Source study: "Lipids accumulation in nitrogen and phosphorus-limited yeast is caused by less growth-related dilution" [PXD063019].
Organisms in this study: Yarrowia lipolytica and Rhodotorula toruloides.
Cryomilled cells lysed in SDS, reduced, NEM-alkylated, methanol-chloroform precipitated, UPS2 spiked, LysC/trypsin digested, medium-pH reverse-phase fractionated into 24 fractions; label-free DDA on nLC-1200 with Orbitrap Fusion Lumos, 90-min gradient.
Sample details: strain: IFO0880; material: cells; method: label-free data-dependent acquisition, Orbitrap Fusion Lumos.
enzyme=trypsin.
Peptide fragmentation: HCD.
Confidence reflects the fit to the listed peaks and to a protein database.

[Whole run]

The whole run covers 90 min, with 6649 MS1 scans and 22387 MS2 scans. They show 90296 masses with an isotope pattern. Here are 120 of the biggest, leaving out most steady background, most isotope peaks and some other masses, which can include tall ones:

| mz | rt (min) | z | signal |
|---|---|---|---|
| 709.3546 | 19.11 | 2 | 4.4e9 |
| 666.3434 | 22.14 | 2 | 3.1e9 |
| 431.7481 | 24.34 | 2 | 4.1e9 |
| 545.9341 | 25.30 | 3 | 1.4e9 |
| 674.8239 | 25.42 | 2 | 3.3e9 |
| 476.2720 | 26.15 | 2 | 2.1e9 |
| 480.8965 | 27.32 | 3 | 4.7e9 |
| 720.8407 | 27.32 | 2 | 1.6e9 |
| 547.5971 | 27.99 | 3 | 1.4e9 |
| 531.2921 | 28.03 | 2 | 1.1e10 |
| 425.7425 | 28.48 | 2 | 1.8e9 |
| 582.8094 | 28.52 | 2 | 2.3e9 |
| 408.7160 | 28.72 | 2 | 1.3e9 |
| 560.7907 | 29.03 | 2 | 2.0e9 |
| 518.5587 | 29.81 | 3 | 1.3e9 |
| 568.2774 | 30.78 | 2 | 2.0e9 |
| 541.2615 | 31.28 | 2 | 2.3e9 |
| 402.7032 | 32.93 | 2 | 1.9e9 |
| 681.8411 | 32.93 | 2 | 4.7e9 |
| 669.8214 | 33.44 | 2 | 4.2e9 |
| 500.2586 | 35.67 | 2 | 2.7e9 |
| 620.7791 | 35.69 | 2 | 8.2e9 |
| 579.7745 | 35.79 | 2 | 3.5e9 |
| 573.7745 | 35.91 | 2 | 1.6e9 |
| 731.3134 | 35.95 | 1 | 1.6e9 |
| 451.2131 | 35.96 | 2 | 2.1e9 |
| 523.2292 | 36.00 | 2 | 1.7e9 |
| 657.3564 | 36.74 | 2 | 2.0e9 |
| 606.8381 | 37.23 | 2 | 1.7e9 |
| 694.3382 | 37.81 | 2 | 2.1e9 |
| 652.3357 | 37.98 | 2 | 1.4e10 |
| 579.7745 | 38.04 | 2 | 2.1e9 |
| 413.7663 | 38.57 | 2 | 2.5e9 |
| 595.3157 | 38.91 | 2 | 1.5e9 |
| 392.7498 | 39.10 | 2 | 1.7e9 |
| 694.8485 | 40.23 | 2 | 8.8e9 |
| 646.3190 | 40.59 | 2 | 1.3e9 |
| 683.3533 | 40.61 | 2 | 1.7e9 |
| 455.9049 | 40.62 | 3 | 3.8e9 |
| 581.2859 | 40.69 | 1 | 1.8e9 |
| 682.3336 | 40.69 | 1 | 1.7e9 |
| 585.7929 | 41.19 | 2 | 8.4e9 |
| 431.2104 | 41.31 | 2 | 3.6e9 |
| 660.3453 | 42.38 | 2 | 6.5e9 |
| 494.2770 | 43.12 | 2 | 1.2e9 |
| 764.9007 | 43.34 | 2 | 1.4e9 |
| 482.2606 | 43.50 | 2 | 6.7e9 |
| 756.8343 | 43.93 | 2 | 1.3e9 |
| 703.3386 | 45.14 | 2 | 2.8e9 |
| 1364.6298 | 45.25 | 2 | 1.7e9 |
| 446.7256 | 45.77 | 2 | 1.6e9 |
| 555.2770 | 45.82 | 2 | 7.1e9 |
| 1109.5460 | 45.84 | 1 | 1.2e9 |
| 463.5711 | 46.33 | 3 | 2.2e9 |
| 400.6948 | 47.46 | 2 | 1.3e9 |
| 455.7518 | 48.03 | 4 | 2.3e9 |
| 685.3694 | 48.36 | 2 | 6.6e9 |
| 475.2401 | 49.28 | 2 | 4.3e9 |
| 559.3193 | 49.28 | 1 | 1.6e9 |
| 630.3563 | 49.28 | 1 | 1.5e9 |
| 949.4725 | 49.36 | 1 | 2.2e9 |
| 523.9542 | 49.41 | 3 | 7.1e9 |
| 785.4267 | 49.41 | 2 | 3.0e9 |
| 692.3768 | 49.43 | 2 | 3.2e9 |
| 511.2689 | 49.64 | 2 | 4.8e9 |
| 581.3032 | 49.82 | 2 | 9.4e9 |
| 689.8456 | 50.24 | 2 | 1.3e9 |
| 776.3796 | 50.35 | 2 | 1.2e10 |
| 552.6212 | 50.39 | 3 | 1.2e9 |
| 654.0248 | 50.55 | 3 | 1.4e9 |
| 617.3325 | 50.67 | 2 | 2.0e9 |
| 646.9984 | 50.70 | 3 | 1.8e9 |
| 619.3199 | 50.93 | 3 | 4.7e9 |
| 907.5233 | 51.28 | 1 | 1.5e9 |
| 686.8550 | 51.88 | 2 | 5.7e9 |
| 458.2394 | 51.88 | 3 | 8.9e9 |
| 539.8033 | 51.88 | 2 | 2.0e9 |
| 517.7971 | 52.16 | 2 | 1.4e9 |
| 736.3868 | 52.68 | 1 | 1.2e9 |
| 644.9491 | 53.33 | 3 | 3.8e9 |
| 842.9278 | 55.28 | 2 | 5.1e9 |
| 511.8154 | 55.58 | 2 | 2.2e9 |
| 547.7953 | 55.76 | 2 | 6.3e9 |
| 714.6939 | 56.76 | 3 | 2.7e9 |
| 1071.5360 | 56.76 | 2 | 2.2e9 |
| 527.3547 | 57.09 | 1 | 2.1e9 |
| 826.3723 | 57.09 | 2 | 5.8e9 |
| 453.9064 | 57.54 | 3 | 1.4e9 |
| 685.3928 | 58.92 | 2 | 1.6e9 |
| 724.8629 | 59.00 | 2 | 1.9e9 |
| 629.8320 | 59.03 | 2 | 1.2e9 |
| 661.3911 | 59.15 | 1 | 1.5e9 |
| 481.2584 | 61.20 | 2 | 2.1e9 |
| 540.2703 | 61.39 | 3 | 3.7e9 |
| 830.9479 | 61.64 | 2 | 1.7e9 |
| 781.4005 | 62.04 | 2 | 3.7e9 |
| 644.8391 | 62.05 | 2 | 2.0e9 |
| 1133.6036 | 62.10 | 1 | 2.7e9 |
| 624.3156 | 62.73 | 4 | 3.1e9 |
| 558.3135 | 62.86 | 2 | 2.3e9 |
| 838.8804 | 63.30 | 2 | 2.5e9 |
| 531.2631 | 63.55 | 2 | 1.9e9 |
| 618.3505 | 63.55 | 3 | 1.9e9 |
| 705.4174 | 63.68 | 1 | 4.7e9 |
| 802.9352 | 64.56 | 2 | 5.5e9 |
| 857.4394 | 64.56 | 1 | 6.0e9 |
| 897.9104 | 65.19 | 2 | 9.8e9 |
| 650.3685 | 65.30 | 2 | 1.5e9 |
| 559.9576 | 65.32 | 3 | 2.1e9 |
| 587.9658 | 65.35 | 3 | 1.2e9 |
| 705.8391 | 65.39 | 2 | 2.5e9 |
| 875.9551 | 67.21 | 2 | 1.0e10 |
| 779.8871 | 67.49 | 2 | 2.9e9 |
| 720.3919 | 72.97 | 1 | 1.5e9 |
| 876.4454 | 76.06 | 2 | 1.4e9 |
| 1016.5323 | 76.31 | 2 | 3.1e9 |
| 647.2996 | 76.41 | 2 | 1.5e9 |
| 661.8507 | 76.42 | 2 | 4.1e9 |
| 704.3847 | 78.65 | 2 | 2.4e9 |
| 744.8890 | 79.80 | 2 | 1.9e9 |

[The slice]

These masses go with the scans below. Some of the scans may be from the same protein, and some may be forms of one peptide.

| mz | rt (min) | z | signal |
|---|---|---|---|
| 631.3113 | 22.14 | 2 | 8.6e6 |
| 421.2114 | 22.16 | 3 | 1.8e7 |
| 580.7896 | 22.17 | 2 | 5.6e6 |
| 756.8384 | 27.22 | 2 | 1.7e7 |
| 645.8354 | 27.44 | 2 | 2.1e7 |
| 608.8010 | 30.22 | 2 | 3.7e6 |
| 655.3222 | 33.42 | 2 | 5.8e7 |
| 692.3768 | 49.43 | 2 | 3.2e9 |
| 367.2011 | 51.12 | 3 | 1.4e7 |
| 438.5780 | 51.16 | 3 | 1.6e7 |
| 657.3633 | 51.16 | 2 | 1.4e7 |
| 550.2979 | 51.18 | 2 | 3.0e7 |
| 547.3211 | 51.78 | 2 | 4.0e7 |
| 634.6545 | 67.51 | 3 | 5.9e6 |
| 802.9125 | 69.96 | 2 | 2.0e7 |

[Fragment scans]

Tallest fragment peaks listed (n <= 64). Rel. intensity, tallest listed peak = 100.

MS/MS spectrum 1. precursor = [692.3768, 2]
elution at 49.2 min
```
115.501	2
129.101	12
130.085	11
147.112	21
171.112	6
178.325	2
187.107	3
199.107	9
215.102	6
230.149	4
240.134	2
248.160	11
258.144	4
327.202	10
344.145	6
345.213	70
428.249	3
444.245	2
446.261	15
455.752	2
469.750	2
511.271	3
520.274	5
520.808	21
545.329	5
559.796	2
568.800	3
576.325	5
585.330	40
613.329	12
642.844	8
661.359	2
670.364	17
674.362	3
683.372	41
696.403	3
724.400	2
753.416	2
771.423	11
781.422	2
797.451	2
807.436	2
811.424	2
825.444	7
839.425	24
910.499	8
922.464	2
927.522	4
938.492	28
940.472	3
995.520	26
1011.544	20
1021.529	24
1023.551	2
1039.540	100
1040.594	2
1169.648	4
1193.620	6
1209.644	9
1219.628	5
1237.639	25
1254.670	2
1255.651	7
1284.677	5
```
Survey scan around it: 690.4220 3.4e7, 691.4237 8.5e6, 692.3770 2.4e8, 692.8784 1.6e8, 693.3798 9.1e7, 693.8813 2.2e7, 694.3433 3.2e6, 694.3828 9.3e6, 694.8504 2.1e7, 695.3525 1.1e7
Possible identities: no confident match

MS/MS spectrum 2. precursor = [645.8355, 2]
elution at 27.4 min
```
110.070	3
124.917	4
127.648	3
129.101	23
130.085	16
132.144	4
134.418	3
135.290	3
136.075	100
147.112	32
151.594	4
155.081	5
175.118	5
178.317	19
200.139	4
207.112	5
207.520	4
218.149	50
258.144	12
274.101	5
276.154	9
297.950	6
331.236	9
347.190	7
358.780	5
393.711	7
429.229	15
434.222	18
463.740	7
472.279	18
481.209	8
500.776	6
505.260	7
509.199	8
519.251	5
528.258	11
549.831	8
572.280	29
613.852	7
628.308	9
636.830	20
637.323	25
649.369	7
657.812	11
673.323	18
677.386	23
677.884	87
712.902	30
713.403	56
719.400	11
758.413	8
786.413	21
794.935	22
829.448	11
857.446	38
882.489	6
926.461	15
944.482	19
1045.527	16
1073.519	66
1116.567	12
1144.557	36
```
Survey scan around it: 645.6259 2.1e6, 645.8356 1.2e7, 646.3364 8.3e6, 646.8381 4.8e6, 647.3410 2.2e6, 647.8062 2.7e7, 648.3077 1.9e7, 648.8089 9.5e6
Possible identities:
1) RNSVDTLASEAK | almost certain, 99%
From: Cell polarity protein (FGENESH: predicted gene_9.219, A0A0K3CK10)
Peak labels:
1073.519: b10
218.149: y2
857.446: b8
1144.557: b11
147.112: y1
572.280: b5
637.323: parent-NH3^2
129.101: y1-H2O
786.413: b7
636.830: parent-H2O^2
944.482: b9
434.222: y4
673.323: b6
1045.527: a10
130.085: y1-NH3
926.461: b9-H2O
429.229: b8^2
1116.567: y11-H2O
719.400: y7
528.258: b10-H2O^2
829.448: a8
758.413: a7
393.711: b7^2
463.740: b9-H2O^2
347.190: y3
505.260: y5
200.139: y2-H2O

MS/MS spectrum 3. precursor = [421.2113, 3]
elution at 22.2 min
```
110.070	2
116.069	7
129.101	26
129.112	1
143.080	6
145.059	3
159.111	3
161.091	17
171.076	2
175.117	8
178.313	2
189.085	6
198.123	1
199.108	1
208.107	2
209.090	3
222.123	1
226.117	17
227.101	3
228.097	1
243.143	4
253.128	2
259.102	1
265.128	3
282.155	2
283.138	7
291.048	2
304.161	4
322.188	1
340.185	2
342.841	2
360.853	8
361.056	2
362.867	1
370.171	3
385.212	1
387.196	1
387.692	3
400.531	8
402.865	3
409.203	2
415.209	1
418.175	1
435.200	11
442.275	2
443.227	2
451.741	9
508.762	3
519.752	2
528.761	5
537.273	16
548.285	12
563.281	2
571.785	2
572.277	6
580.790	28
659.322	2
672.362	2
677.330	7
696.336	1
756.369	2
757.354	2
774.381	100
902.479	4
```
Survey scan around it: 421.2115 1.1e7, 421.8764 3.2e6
Possible identities:
1) TSGNKPELMER | almost certain, 99%
From: ATP-dependent DNA helicase II subunit 1 (FGENESH: predicted gene_2.14, A0A0K3C5L7)
Peak labels:
774.381: y6
580.790: y10^2
161.091: a2
537.273: y9^2
548.285: y4
435.200: y3
451.741: y7^2
175.117: y1
677.330: y5
189.085: b2
572.277: y10-NH3^2
528.761: y9-NH3^2
304.161: y2
902.479: y7
243.143: int NK
209.090: int PE-H2O
387.692: y6^2
508.762: y8^2
227.101: int PE
145.059: int SG
571.785: y10-H2O^2
757.354: y6-NH3
443.227: y7-NH3^2
340.185: int PEL
659.322: y5-H2O
756.369: y6-H2O
171.076: b2-H2O
415.209: parent-H2O^3
199.108: int PE-CO
129.112: imm. R
259.102: int SGN
387.196: int SGNK
228.097: b3-H2O
696.336: b7-H2O
418.175: y3-NH3

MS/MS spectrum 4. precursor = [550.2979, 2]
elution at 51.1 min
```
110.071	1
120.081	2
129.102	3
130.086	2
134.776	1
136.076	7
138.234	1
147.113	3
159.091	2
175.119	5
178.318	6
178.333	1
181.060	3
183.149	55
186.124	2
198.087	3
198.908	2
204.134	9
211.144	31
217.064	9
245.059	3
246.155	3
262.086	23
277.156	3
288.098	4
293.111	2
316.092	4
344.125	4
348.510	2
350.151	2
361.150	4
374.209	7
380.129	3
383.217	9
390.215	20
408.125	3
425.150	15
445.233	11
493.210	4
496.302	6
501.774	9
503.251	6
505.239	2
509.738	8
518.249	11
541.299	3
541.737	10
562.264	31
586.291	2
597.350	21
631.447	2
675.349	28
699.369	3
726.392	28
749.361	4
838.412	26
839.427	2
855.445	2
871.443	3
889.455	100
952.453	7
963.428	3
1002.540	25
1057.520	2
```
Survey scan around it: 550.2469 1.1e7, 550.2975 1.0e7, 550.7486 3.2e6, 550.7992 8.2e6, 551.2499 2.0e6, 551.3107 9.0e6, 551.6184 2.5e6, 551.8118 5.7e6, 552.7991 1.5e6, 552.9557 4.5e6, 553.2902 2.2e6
Possible identities:
1) PLYETIHAR | almost certain, 99%
From: ATP-dependent DNA helicase II subunit 1 (FGENESH: predicted gene_2.14, A0A0K3C5L7)
Peak labels:
889.455: y7
183.149: a2
211.144: b2
726.392: y6
1002.540: y8
597.350: y5
445.233: y7^2
383.217: y3
501.774: y8^2
136.076: imm. Y
374.209: b3
496.302: y4
503.251: b4
175.119: y1
699.369: b6-H2O
541.299: parent-H2O^2
246.155: y2
277.156: int LY
871.443: y7-H2O
586.291: b5-H2O
293.111: int YE
110.071: imm. H

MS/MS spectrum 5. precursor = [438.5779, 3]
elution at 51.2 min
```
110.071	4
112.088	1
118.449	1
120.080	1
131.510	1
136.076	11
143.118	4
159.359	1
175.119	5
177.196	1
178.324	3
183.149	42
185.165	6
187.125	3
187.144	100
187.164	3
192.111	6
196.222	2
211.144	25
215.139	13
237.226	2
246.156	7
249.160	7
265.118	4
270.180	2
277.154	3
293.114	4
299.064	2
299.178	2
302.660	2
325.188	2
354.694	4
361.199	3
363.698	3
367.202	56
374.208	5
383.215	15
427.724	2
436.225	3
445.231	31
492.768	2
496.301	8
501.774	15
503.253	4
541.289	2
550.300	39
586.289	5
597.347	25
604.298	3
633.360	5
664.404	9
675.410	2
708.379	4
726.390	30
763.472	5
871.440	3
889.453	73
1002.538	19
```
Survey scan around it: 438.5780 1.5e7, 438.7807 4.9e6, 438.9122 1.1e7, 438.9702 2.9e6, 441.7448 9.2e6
Relative to scan 4, this peptide measures about 214.13 Da heavier. The two peak together, so the shorter may have broken off the longer in the ion source. Recurring here: that scan's y3, y4, y5, y6, y7, y7^2, y8 and y8^2.
Possible identities:
1) TLPLYETIHAR | almost certain, 99%
From: ATP-dependent DNA helicase II subunit 1 (FGENESH: predicted gene_2.14, A0A0K3C5L7)
Peak labels:
187.144: a2
889.453: y7
367.202: y9^3
183.149: int LP-CO
550.300: y9^2
445.231: y7^2
726.390: y6
211.144: int LP
597.347: y5
1002.538: y8
501.774: y8^2
383.215: y3
215.139: b2
136.076: imm. Y
496.301: y4
249.160: int LY-CO
246.156: y2
192.111: y3^2
175.119: y1
374.208: int PLY
354.694: y6-H2O^2
110.071: imm. H
265.118: int YE-CO
293.114: int YE
708.379: y6-H2O
503.253: int PLYE
436.225: y7-H2O^2
604.298: int PLYET
871.440: y7-H2O
277.154: int LY
363.698: y6^2
541.289: y9-H2O^2
492.768: y8-H2O^2
299.178: y5^2
112.088: imm. R-NH3

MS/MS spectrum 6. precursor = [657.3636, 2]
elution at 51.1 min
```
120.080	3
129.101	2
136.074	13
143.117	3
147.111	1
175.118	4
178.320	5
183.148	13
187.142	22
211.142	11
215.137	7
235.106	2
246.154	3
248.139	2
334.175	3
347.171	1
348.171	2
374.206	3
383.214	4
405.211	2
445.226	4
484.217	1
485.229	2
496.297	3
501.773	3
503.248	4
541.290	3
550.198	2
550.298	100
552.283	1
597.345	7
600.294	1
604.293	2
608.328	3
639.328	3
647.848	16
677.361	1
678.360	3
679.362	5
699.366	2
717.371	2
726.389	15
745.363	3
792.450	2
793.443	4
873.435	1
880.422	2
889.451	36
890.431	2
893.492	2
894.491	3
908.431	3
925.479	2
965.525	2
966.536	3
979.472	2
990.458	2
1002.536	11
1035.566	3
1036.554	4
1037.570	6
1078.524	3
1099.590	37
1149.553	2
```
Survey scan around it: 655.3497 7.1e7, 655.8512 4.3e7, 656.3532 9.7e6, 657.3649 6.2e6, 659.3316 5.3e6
The same neutral mass as scan 5, in a different charge state and at about the same time. Shared peaks include that scan's y4, y5, y6, y7, y7^2, y8, y8^2 and y9^2.
Possible identities:
1) TLPLYETIHAR | almost certain, 99%
From: ATP-dependent DNA helicase II subunit 1 (FGENESH: predicted gene_2.14, A0A0K3C5L7)
Peak labels:
550.298: y9^2
1099.590: y9
889.451: y7
187.142: a2
726.389: y6
183.148: int LP-CO
136.074: imm. Y
1002.536: y8
211.142: int LP
215.137: b2
597.345: y5
175.118: y1
383.214: y3
445.226: y7^2
503.248: int PLYE
541.290: y9-H2O^2
501.773: y8^2
246.154: y2
496.297: y4
374.206: int PLY
717.371: b6
604.293: int PLYET
699.366: b6-H2O

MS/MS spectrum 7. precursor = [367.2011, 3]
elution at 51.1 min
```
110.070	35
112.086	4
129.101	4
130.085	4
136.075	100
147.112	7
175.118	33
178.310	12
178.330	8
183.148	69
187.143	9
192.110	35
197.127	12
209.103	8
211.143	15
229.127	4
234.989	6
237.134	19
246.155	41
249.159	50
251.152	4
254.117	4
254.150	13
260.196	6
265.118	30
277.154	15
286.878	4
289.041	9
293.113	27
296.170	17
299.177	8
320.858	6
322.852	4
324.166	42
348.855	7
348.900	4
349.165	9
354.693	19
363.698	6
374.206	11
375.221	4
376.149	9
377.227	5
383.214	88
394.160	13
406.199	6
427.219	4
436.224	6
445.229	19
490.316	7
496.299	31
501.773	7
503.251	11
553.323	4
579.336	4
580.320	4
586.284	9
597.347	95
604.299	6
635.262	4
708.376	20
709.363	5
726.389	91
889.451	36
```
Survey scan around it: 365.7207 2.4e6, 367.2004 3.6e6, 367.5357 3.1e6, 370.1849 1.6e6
Same neutral mass as scan 4, in a different charge state and at about the same time. The peaks in common include scan 4's y2, y3, y4, y5, y6, y7, y7^2 and y8^2.
Possible identities:
1) PLYETIHAR | almost certain, 99%
From: ATP-dependent DNA helicase II subunit 1 (FGENESH: predicted gene_2.14, A0A0K3C5L7)
Peak labels:
136.075: imm. Y
597.347: y5
726.389: y6
383.214: y3
183.148: a2
249.159: int LY-CO
246.155: y2
889.451: y7
110.070: imm. H
192.110: y3^2
175.118: y1
496.299: y4
265.118: int YE-CO
293.113: int YE
708.376: y6-H2O
354.693: y6-H2O^2
445.229: y7^2
277.154: int LY
211.143: b2
394.160: int YET
374.206: b3
503.251: b4
586.284: b5-H2O
376.149: int YET-H2O
299.177: y5^2
209.103: int HA
501.773: y8^2
436.224: y7-H2O^2
604.299: b5
363.698: y6^2
406.199: int LYE
709.363: y6-NH3
112.086: imm. R-NH3
579.336: y5-H2O
229.127: y2-NH3
580.320: y5-NH3
251.152: int IH

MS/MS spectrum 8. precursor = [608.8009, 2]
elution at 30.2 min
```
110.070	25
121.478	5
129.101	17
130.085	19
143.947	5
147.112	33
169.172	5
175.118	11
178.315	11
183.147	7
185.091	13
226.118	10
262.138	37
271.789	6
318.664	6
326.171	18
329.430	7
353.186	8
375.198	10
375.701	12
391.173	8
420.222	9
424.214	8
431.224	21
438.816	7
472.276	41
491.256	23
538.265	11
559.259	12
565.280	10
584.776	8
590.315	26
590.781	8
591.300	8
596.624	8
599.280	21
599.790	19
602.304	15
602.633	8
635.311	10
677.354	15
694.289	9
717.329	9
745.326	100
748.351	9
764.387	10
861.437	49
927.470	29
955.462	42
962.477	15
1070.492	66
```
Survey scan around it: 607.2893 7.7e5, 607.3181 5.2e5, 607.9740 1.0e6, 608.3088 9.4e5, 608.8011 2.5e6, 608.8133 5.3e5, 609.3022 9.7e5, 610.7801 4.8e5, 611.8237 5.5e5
Possible identities:
1) RSWEGEPLDK | more likely than not, 70%
From: Cell polarity protein (FGENESH: predicted gene_9.219, A0A0K3CK10), if the peptide is right
Peak labels:
745.326: b6
1070.492: b9
955.462: b8
472.276: y4
262.138: y2
147.112: y1
927.470: a8
599.790: parent-H2O^2
130.085: y1-NH3
326.171: int PLD
129.101: y1-H2O
559.259: b4
717.329: a6

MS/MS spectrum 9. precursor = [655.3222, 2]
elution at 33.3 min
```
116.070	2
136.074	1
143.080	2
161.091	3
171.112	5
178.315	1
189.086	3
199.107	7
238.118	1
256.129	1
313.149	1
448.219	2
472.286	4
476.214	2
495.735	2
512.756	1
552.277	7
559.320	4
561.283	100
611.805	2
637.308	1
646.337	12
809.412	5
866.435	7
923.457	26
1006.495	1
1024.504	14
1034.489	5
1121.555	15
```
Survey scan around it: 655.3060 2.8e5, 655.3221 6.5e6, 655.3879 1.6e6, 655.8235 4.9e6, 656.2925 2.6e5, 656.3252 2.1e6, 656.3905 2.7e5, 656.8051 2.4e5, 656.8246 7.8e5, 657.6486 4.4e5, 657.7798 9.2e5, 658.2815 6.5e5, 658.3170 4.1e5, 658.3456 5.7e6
Possible identities:
1) STPTGGYSSPISR | almost certain, 99%
From: Cell polarity protein (FGENESH: predicted gene_9.219, A0A0K3CK10)
Peak labels:
561.283: y11^2
923.457: y9
1121.555: y11
1024.504: y10
199.107: int TP
866.435: y8
552.277: y11-H2O^2
809.412: y7
171.112: int TP-CO
472.286: y4
559.320: y5
189.086: b2
161.091: a2
611.805: y12^2
476.214: int PTGGY
512.756: y10^2
313.149: int PTGG
238.118: int PTG-H2O
1006.495: y10-H2O
136.074: imm. Y
256.129: int PTG

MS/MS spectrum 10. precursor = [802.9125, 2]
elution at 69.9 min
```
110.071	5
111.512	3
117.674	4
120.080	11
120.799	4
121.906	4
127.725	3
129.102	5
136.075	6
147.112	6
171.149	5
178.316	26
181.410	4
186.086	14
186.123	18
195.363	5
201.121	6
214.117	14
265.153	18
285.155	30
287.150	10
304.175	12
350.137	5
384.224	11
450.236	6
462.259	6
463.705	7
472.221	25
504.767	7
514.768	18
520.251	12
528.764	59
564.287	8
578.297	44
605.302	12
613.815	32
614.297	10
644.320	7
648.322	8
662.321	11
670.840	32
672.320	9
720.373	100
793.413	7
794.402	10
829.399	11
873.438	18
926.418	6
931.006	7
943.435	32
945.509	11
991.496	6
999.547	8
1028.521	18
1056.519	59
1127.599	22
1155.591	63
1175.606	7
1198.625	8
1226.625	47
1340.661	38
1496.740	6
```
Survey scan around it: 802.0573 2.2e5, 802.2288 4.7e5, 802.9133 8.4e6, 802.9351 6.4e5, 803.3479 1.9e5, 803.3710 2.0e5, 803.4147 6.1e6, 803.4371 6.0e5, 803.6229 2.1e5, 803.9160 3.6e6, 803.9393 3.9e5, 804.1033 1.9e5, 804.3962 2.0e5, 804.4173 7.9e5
Possible identities:
1) FRPNEGQNIVANVF | almost certain, 99%
From: ATP-dependent DNA helicase II subunit 1 (FGENESH: predicted gene_2.14, A0A0K3C5L7)
Peak labels:
720.373: b13^2
1155.591: b10
528.764: b9^2
1056.519: b9
1226.625: b11
578.297: b10^2
1340.661: b12
943.435: b8
613.815: b11^2
670.840: b12^2
285.155: int VAN
472.221: b8^2
1127.599: a10
1028.521: a9
265.153: y2
186.123: int NV-CO
186.086: int GQ
214.117: int NV
304.175: b2
520.251: b9-NH3^2
605.302: b11-NH3^2
829.399: b7
120.080: imm. F
662.321: b12-NH3^2
384.224: int VANV
287.150: b2-NH3
794.402: parent-NH3^2
1198.625: a11
463.705: b8-NH3^2
644.320: b5
926.418: b8-NH3
450.236: y4

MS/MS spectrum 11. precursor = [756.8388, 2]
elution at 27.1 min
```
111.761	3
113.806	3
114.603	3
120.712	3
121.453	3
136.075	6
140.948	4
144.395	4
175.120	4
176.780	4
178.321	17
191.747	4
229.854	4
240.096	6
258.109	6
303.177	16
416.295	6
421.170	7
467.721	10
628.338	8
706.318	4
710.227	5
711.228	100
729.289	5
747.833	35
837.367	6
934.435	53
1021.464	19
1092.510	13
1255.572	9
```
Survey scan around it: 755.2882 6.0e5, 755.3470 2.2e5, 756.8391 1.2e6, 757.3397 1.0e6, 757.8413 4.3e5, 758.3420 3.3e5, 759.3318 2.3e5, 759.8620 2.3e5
Possible identities:
1) QEYASPQQYDQR | almost certain, 99%
From: Cell polarity protein (FGENESH: predicted gene_9.219, A0A0K3CK10)
Peak labels:
934.435: y7
747.833: parent-H2O^2
1021.464: y8
303.177: y2
1092.510: y9
467.721: y7^2
1255.572: y10
421.170: b3
258.109: b2
136.075: imm. Y
240.096: b2-H2O
175.120: y1

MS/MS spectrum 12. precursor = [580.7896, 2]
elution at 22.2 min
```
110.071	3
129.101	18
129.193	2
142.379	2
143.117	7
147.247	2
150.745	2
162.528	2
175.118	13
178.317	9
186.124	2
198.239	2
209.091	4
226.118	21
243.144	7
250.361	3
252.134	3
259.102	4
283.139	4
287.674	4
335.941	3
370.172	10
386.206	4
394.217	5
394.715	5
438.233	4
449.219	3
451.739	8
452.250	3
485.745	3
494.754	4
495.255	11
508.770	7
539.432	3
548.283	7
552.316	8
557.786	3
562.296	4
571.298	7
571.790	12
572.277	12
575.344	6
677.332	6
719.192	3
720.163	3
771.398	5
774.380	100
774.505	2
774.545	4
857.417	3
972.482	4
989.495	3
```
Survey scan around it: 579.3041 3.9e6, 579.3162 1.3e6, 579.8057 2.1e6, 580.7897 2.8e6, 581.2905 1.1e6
Compared with scan 3, the neutral mass is about 101.05 Da lighter. The two peak together, so the shorter may have broken off the longer in the ion source. Shared peaks include scan 3's y1, y4, y5, y6, y7^2 and y8^2.
Possible identities:
1) SGNKPELMER | almost certain, 99%
From: ATP-dependent DNA helicase II subunit 1 (FGENESH: predicted gene_2.14, A0A0K3C5L7)
Peak labels:
774.380: y6
175.118: y1
572.277: parent-NH3^2
571.790: parent-H2O^2
370.172: b4-NH3
451.739: y7^2
243.144: int NK
548.283: y4
508.770: y8^2
677.332: y5
259.102: b3
857.417: b8

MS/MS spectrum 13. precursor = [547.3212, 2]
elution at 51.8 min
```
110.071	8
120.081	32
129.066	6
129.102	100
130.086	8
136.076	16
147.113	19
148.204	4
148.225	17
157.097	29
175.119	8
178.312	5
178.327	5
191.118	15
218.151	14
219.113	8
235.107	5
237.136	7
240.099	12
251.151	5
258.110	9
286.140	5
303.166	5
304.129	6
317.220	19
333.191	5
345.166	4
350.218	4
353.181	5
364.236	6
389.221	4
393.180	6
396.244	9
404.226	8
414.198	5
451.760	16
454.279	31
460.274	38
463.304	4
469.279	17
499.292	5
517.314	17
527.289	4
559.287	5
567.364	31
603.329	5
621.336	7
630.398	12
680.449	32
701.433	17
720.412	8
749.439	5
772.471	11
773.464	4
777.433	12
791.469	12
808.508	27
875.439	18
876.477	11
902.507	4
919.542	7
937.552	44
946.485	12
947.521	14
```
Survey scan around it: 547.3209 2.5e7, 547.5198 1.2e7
Possible identities:
1) GVEQLLHVAK | almost certain, 99%
From: ATP-dependent DNA helicase II subunit 1 (FGENESH: predicted gene_2.14, A0A0K3C5L7)
Peak labels:
129.102: a2
937.552: y8
460.274: y8-H2O^2
680.449: y6
454.279: y4
567.364: y5
157.097: b2
808.508: y7
147.113: y1
317.220: y3
469.279: y8^2
947.521: b9
218.151: y2
240.099: int EQ-H2O
791.469: y7-NH3
777.433: b7
876.477: b8
396.244: y7-NH3^2
258.110: int EQ
130.086: y1-NH3
110.071: imm. H
919.542: y8-H2O
237.136: int HV
364.236: int LLH
414.198: b4
499.292: a5
749.439: a7
286.140: b3
251.151: int LH
350.218: int LHV
463.304: int LLHV
527.289: b5
389.221: b7^2
Apparently also in the isolation window: GTYAALLAASR (2+), giving y1 175.119, y3 333.191, b4 393.180, y4 404.226, y5 517.314, y6 630.398, y7 701.433, y8 772.471

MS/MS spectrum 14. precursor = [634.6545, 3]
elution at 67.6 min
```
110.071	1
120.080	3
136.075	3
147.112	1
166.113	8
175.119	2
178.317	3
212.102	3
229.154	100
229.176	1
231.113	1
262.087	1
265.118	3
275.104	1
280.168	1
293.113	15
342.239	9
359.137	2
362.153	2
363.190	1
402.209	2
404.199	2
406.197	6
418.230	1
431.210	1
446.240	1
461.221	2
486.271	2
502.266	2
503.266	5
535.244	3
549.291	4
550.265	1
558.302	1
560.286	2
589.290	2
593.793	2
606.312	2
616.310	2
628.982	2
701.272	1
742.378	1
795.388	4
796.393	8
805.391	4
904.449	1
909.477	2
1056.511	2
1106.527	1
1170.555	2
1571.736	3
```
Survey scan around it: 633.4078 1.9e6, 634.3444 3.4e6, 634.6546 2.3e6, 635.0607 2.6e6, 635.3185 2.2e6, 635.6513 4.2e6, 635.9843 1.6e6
Possible identities:
1) FRDLASDVYFELDRR | almost certain, 99%
From: Cell polarity protein (FGENESH: predicted gene_9.219, A0A0K3CK10)
Peak labels:
166.113: y2^2
549.291: y8^2
805.391: b7
136.075: imm. Y
1571.736: b13
120.080: imm. F
175.119: y1
628.982: parent-NH3^3
446.240: y3
742.378: y12^2
904.449: b8
280.168: y4^2
418.230: y6^2

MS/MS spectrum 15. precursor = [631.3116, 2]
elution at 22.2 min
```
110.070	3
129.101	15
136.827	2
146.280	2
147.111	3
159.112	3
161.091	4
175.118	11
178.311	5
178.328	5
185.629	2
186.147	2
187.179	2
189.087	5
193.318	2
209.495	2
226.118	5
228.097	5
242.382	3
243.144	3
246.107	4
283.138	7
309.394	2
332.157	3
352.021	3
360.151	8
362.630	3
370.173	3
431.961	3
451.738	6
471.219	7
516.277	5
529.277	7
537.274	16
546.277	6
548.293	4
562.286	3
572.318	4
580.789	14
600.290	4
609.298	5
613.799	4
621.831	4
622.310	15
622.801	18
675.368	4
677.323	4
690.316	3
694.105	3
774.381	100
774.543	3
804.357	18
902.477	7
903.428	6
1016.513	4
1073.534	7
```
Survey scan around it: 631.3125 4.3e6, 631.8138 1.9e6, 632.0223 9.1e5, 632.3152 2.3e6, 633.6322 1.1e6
The same neutral mass as scan 3, in a different charge state and at about the same time. The peaks in common include that scan's y1, y4, y5, y6, y7, y7^2, y9^2 and y10^2.
Possible identities:
1) TSGNKPELMER | almost certain, 99%
From: ATP-dependent DNA helicase II subunit 1 (FGENESH: predicted gene_2.14, A0A0K3C5L7)
Peak labels:
774.381: y6
622.801: parent-NH3^2
537.274: y9^2
622.310: parent-H2O^2
580.789: y10^2
175.118: y1
360.151: b4
471.219: b5-NH3
1073.534: y9
902.477: y7
451.738: y7^2
189.087: b2
228.097: b3-H2O
548.293: y4
161.091: a2
1016.513: y8
246.107: b3
677.323: y5
243.144: int NK
332.157: a4

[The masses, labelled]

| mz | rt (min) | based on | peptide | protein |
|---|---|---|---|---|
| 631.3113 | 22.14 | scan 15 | TSGNKPELMER | ATP-dependent DNA helicase II subunit 1 (A0A0K3C5L7) |
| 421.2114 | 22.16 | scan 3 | TSGNKPELMER | ATP-dependent DNA helicase II subunit 1 (A0A0K3C5L7) |
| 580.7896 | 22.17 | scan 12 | SGNKPELMER | ATP-dependent DNA helicase II subunit 1 (A0A0K3C5L7) |
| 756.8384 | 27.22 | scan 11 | QEYASPQQYDQR | Cell polarity protein (A0A0K3CK10) |
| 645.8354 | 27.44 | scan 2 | RNSVDTLASEAK | Cell polarity protein (A0A0K3CK10) |
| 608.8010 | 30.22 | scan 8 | RSWEGEPLDK (uncertain) | Cell polarity protein (A0A0K3CK10), if the peptide is right |
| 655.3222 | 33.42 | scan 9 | STPTGGYSSPISR | Cell polarity protein (A0A0K3CK10) |
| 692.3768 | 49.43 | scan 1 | unknown | - |
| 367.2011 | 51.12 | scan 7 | PLYETIHAR | ATP-dependent DNA helicase II subunit 1 (A0A0K3C5L7) |
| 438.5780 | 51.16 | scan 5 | TLPLYETIHAR | ATP-dependent DNA helicase II subunit 1 (A0A0K3C5L7) |
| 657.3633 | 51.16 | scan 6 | TLPLYETIHAR | ATP-dependent DNA helicase II subunit 1 (A0A0K3C5L7) |
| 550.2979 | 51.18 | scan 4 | PLYETIHAR | ATP-dependent DNA helicase II subunit 1 (A0A0K3C5L7) |
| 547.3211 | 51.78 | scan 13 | GVEQLLHVAK | ATP-dependent DNA helicase II subunit 1 (A0A0K3C5L7) |
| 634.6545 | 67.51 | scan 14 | FRDLASDVYFELDRR | Cell polarity protein (A0A0K3CK10) |
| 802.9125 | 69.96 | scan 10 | FRPNEGQNIVANVF | ATP-dependent DNA helicase II subunit 1 (A0A0K3C5L7) |

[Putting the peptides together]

- Scans 2, 9, 11 and 14: 4 peptides of Cell polarity protein (FGENESH: predicted gene_9.219, A0A0K3CK10). These scans cover residues 174-188, 203-215, 821-832 and 870-881 of its 1111 residues. Scan 8 may belong here too.
- Scans 3, 4, 5, 6, 7, 10, 12, 13 and 15: 6 peptides of ATP-dependent DNA helicase II subunit 1 (FGENESH: predicted gene_2.14, A0A0K3C5L7). These scans cover residues 161-174, 204-213, 564-574 and 649-659 of its 706 residues.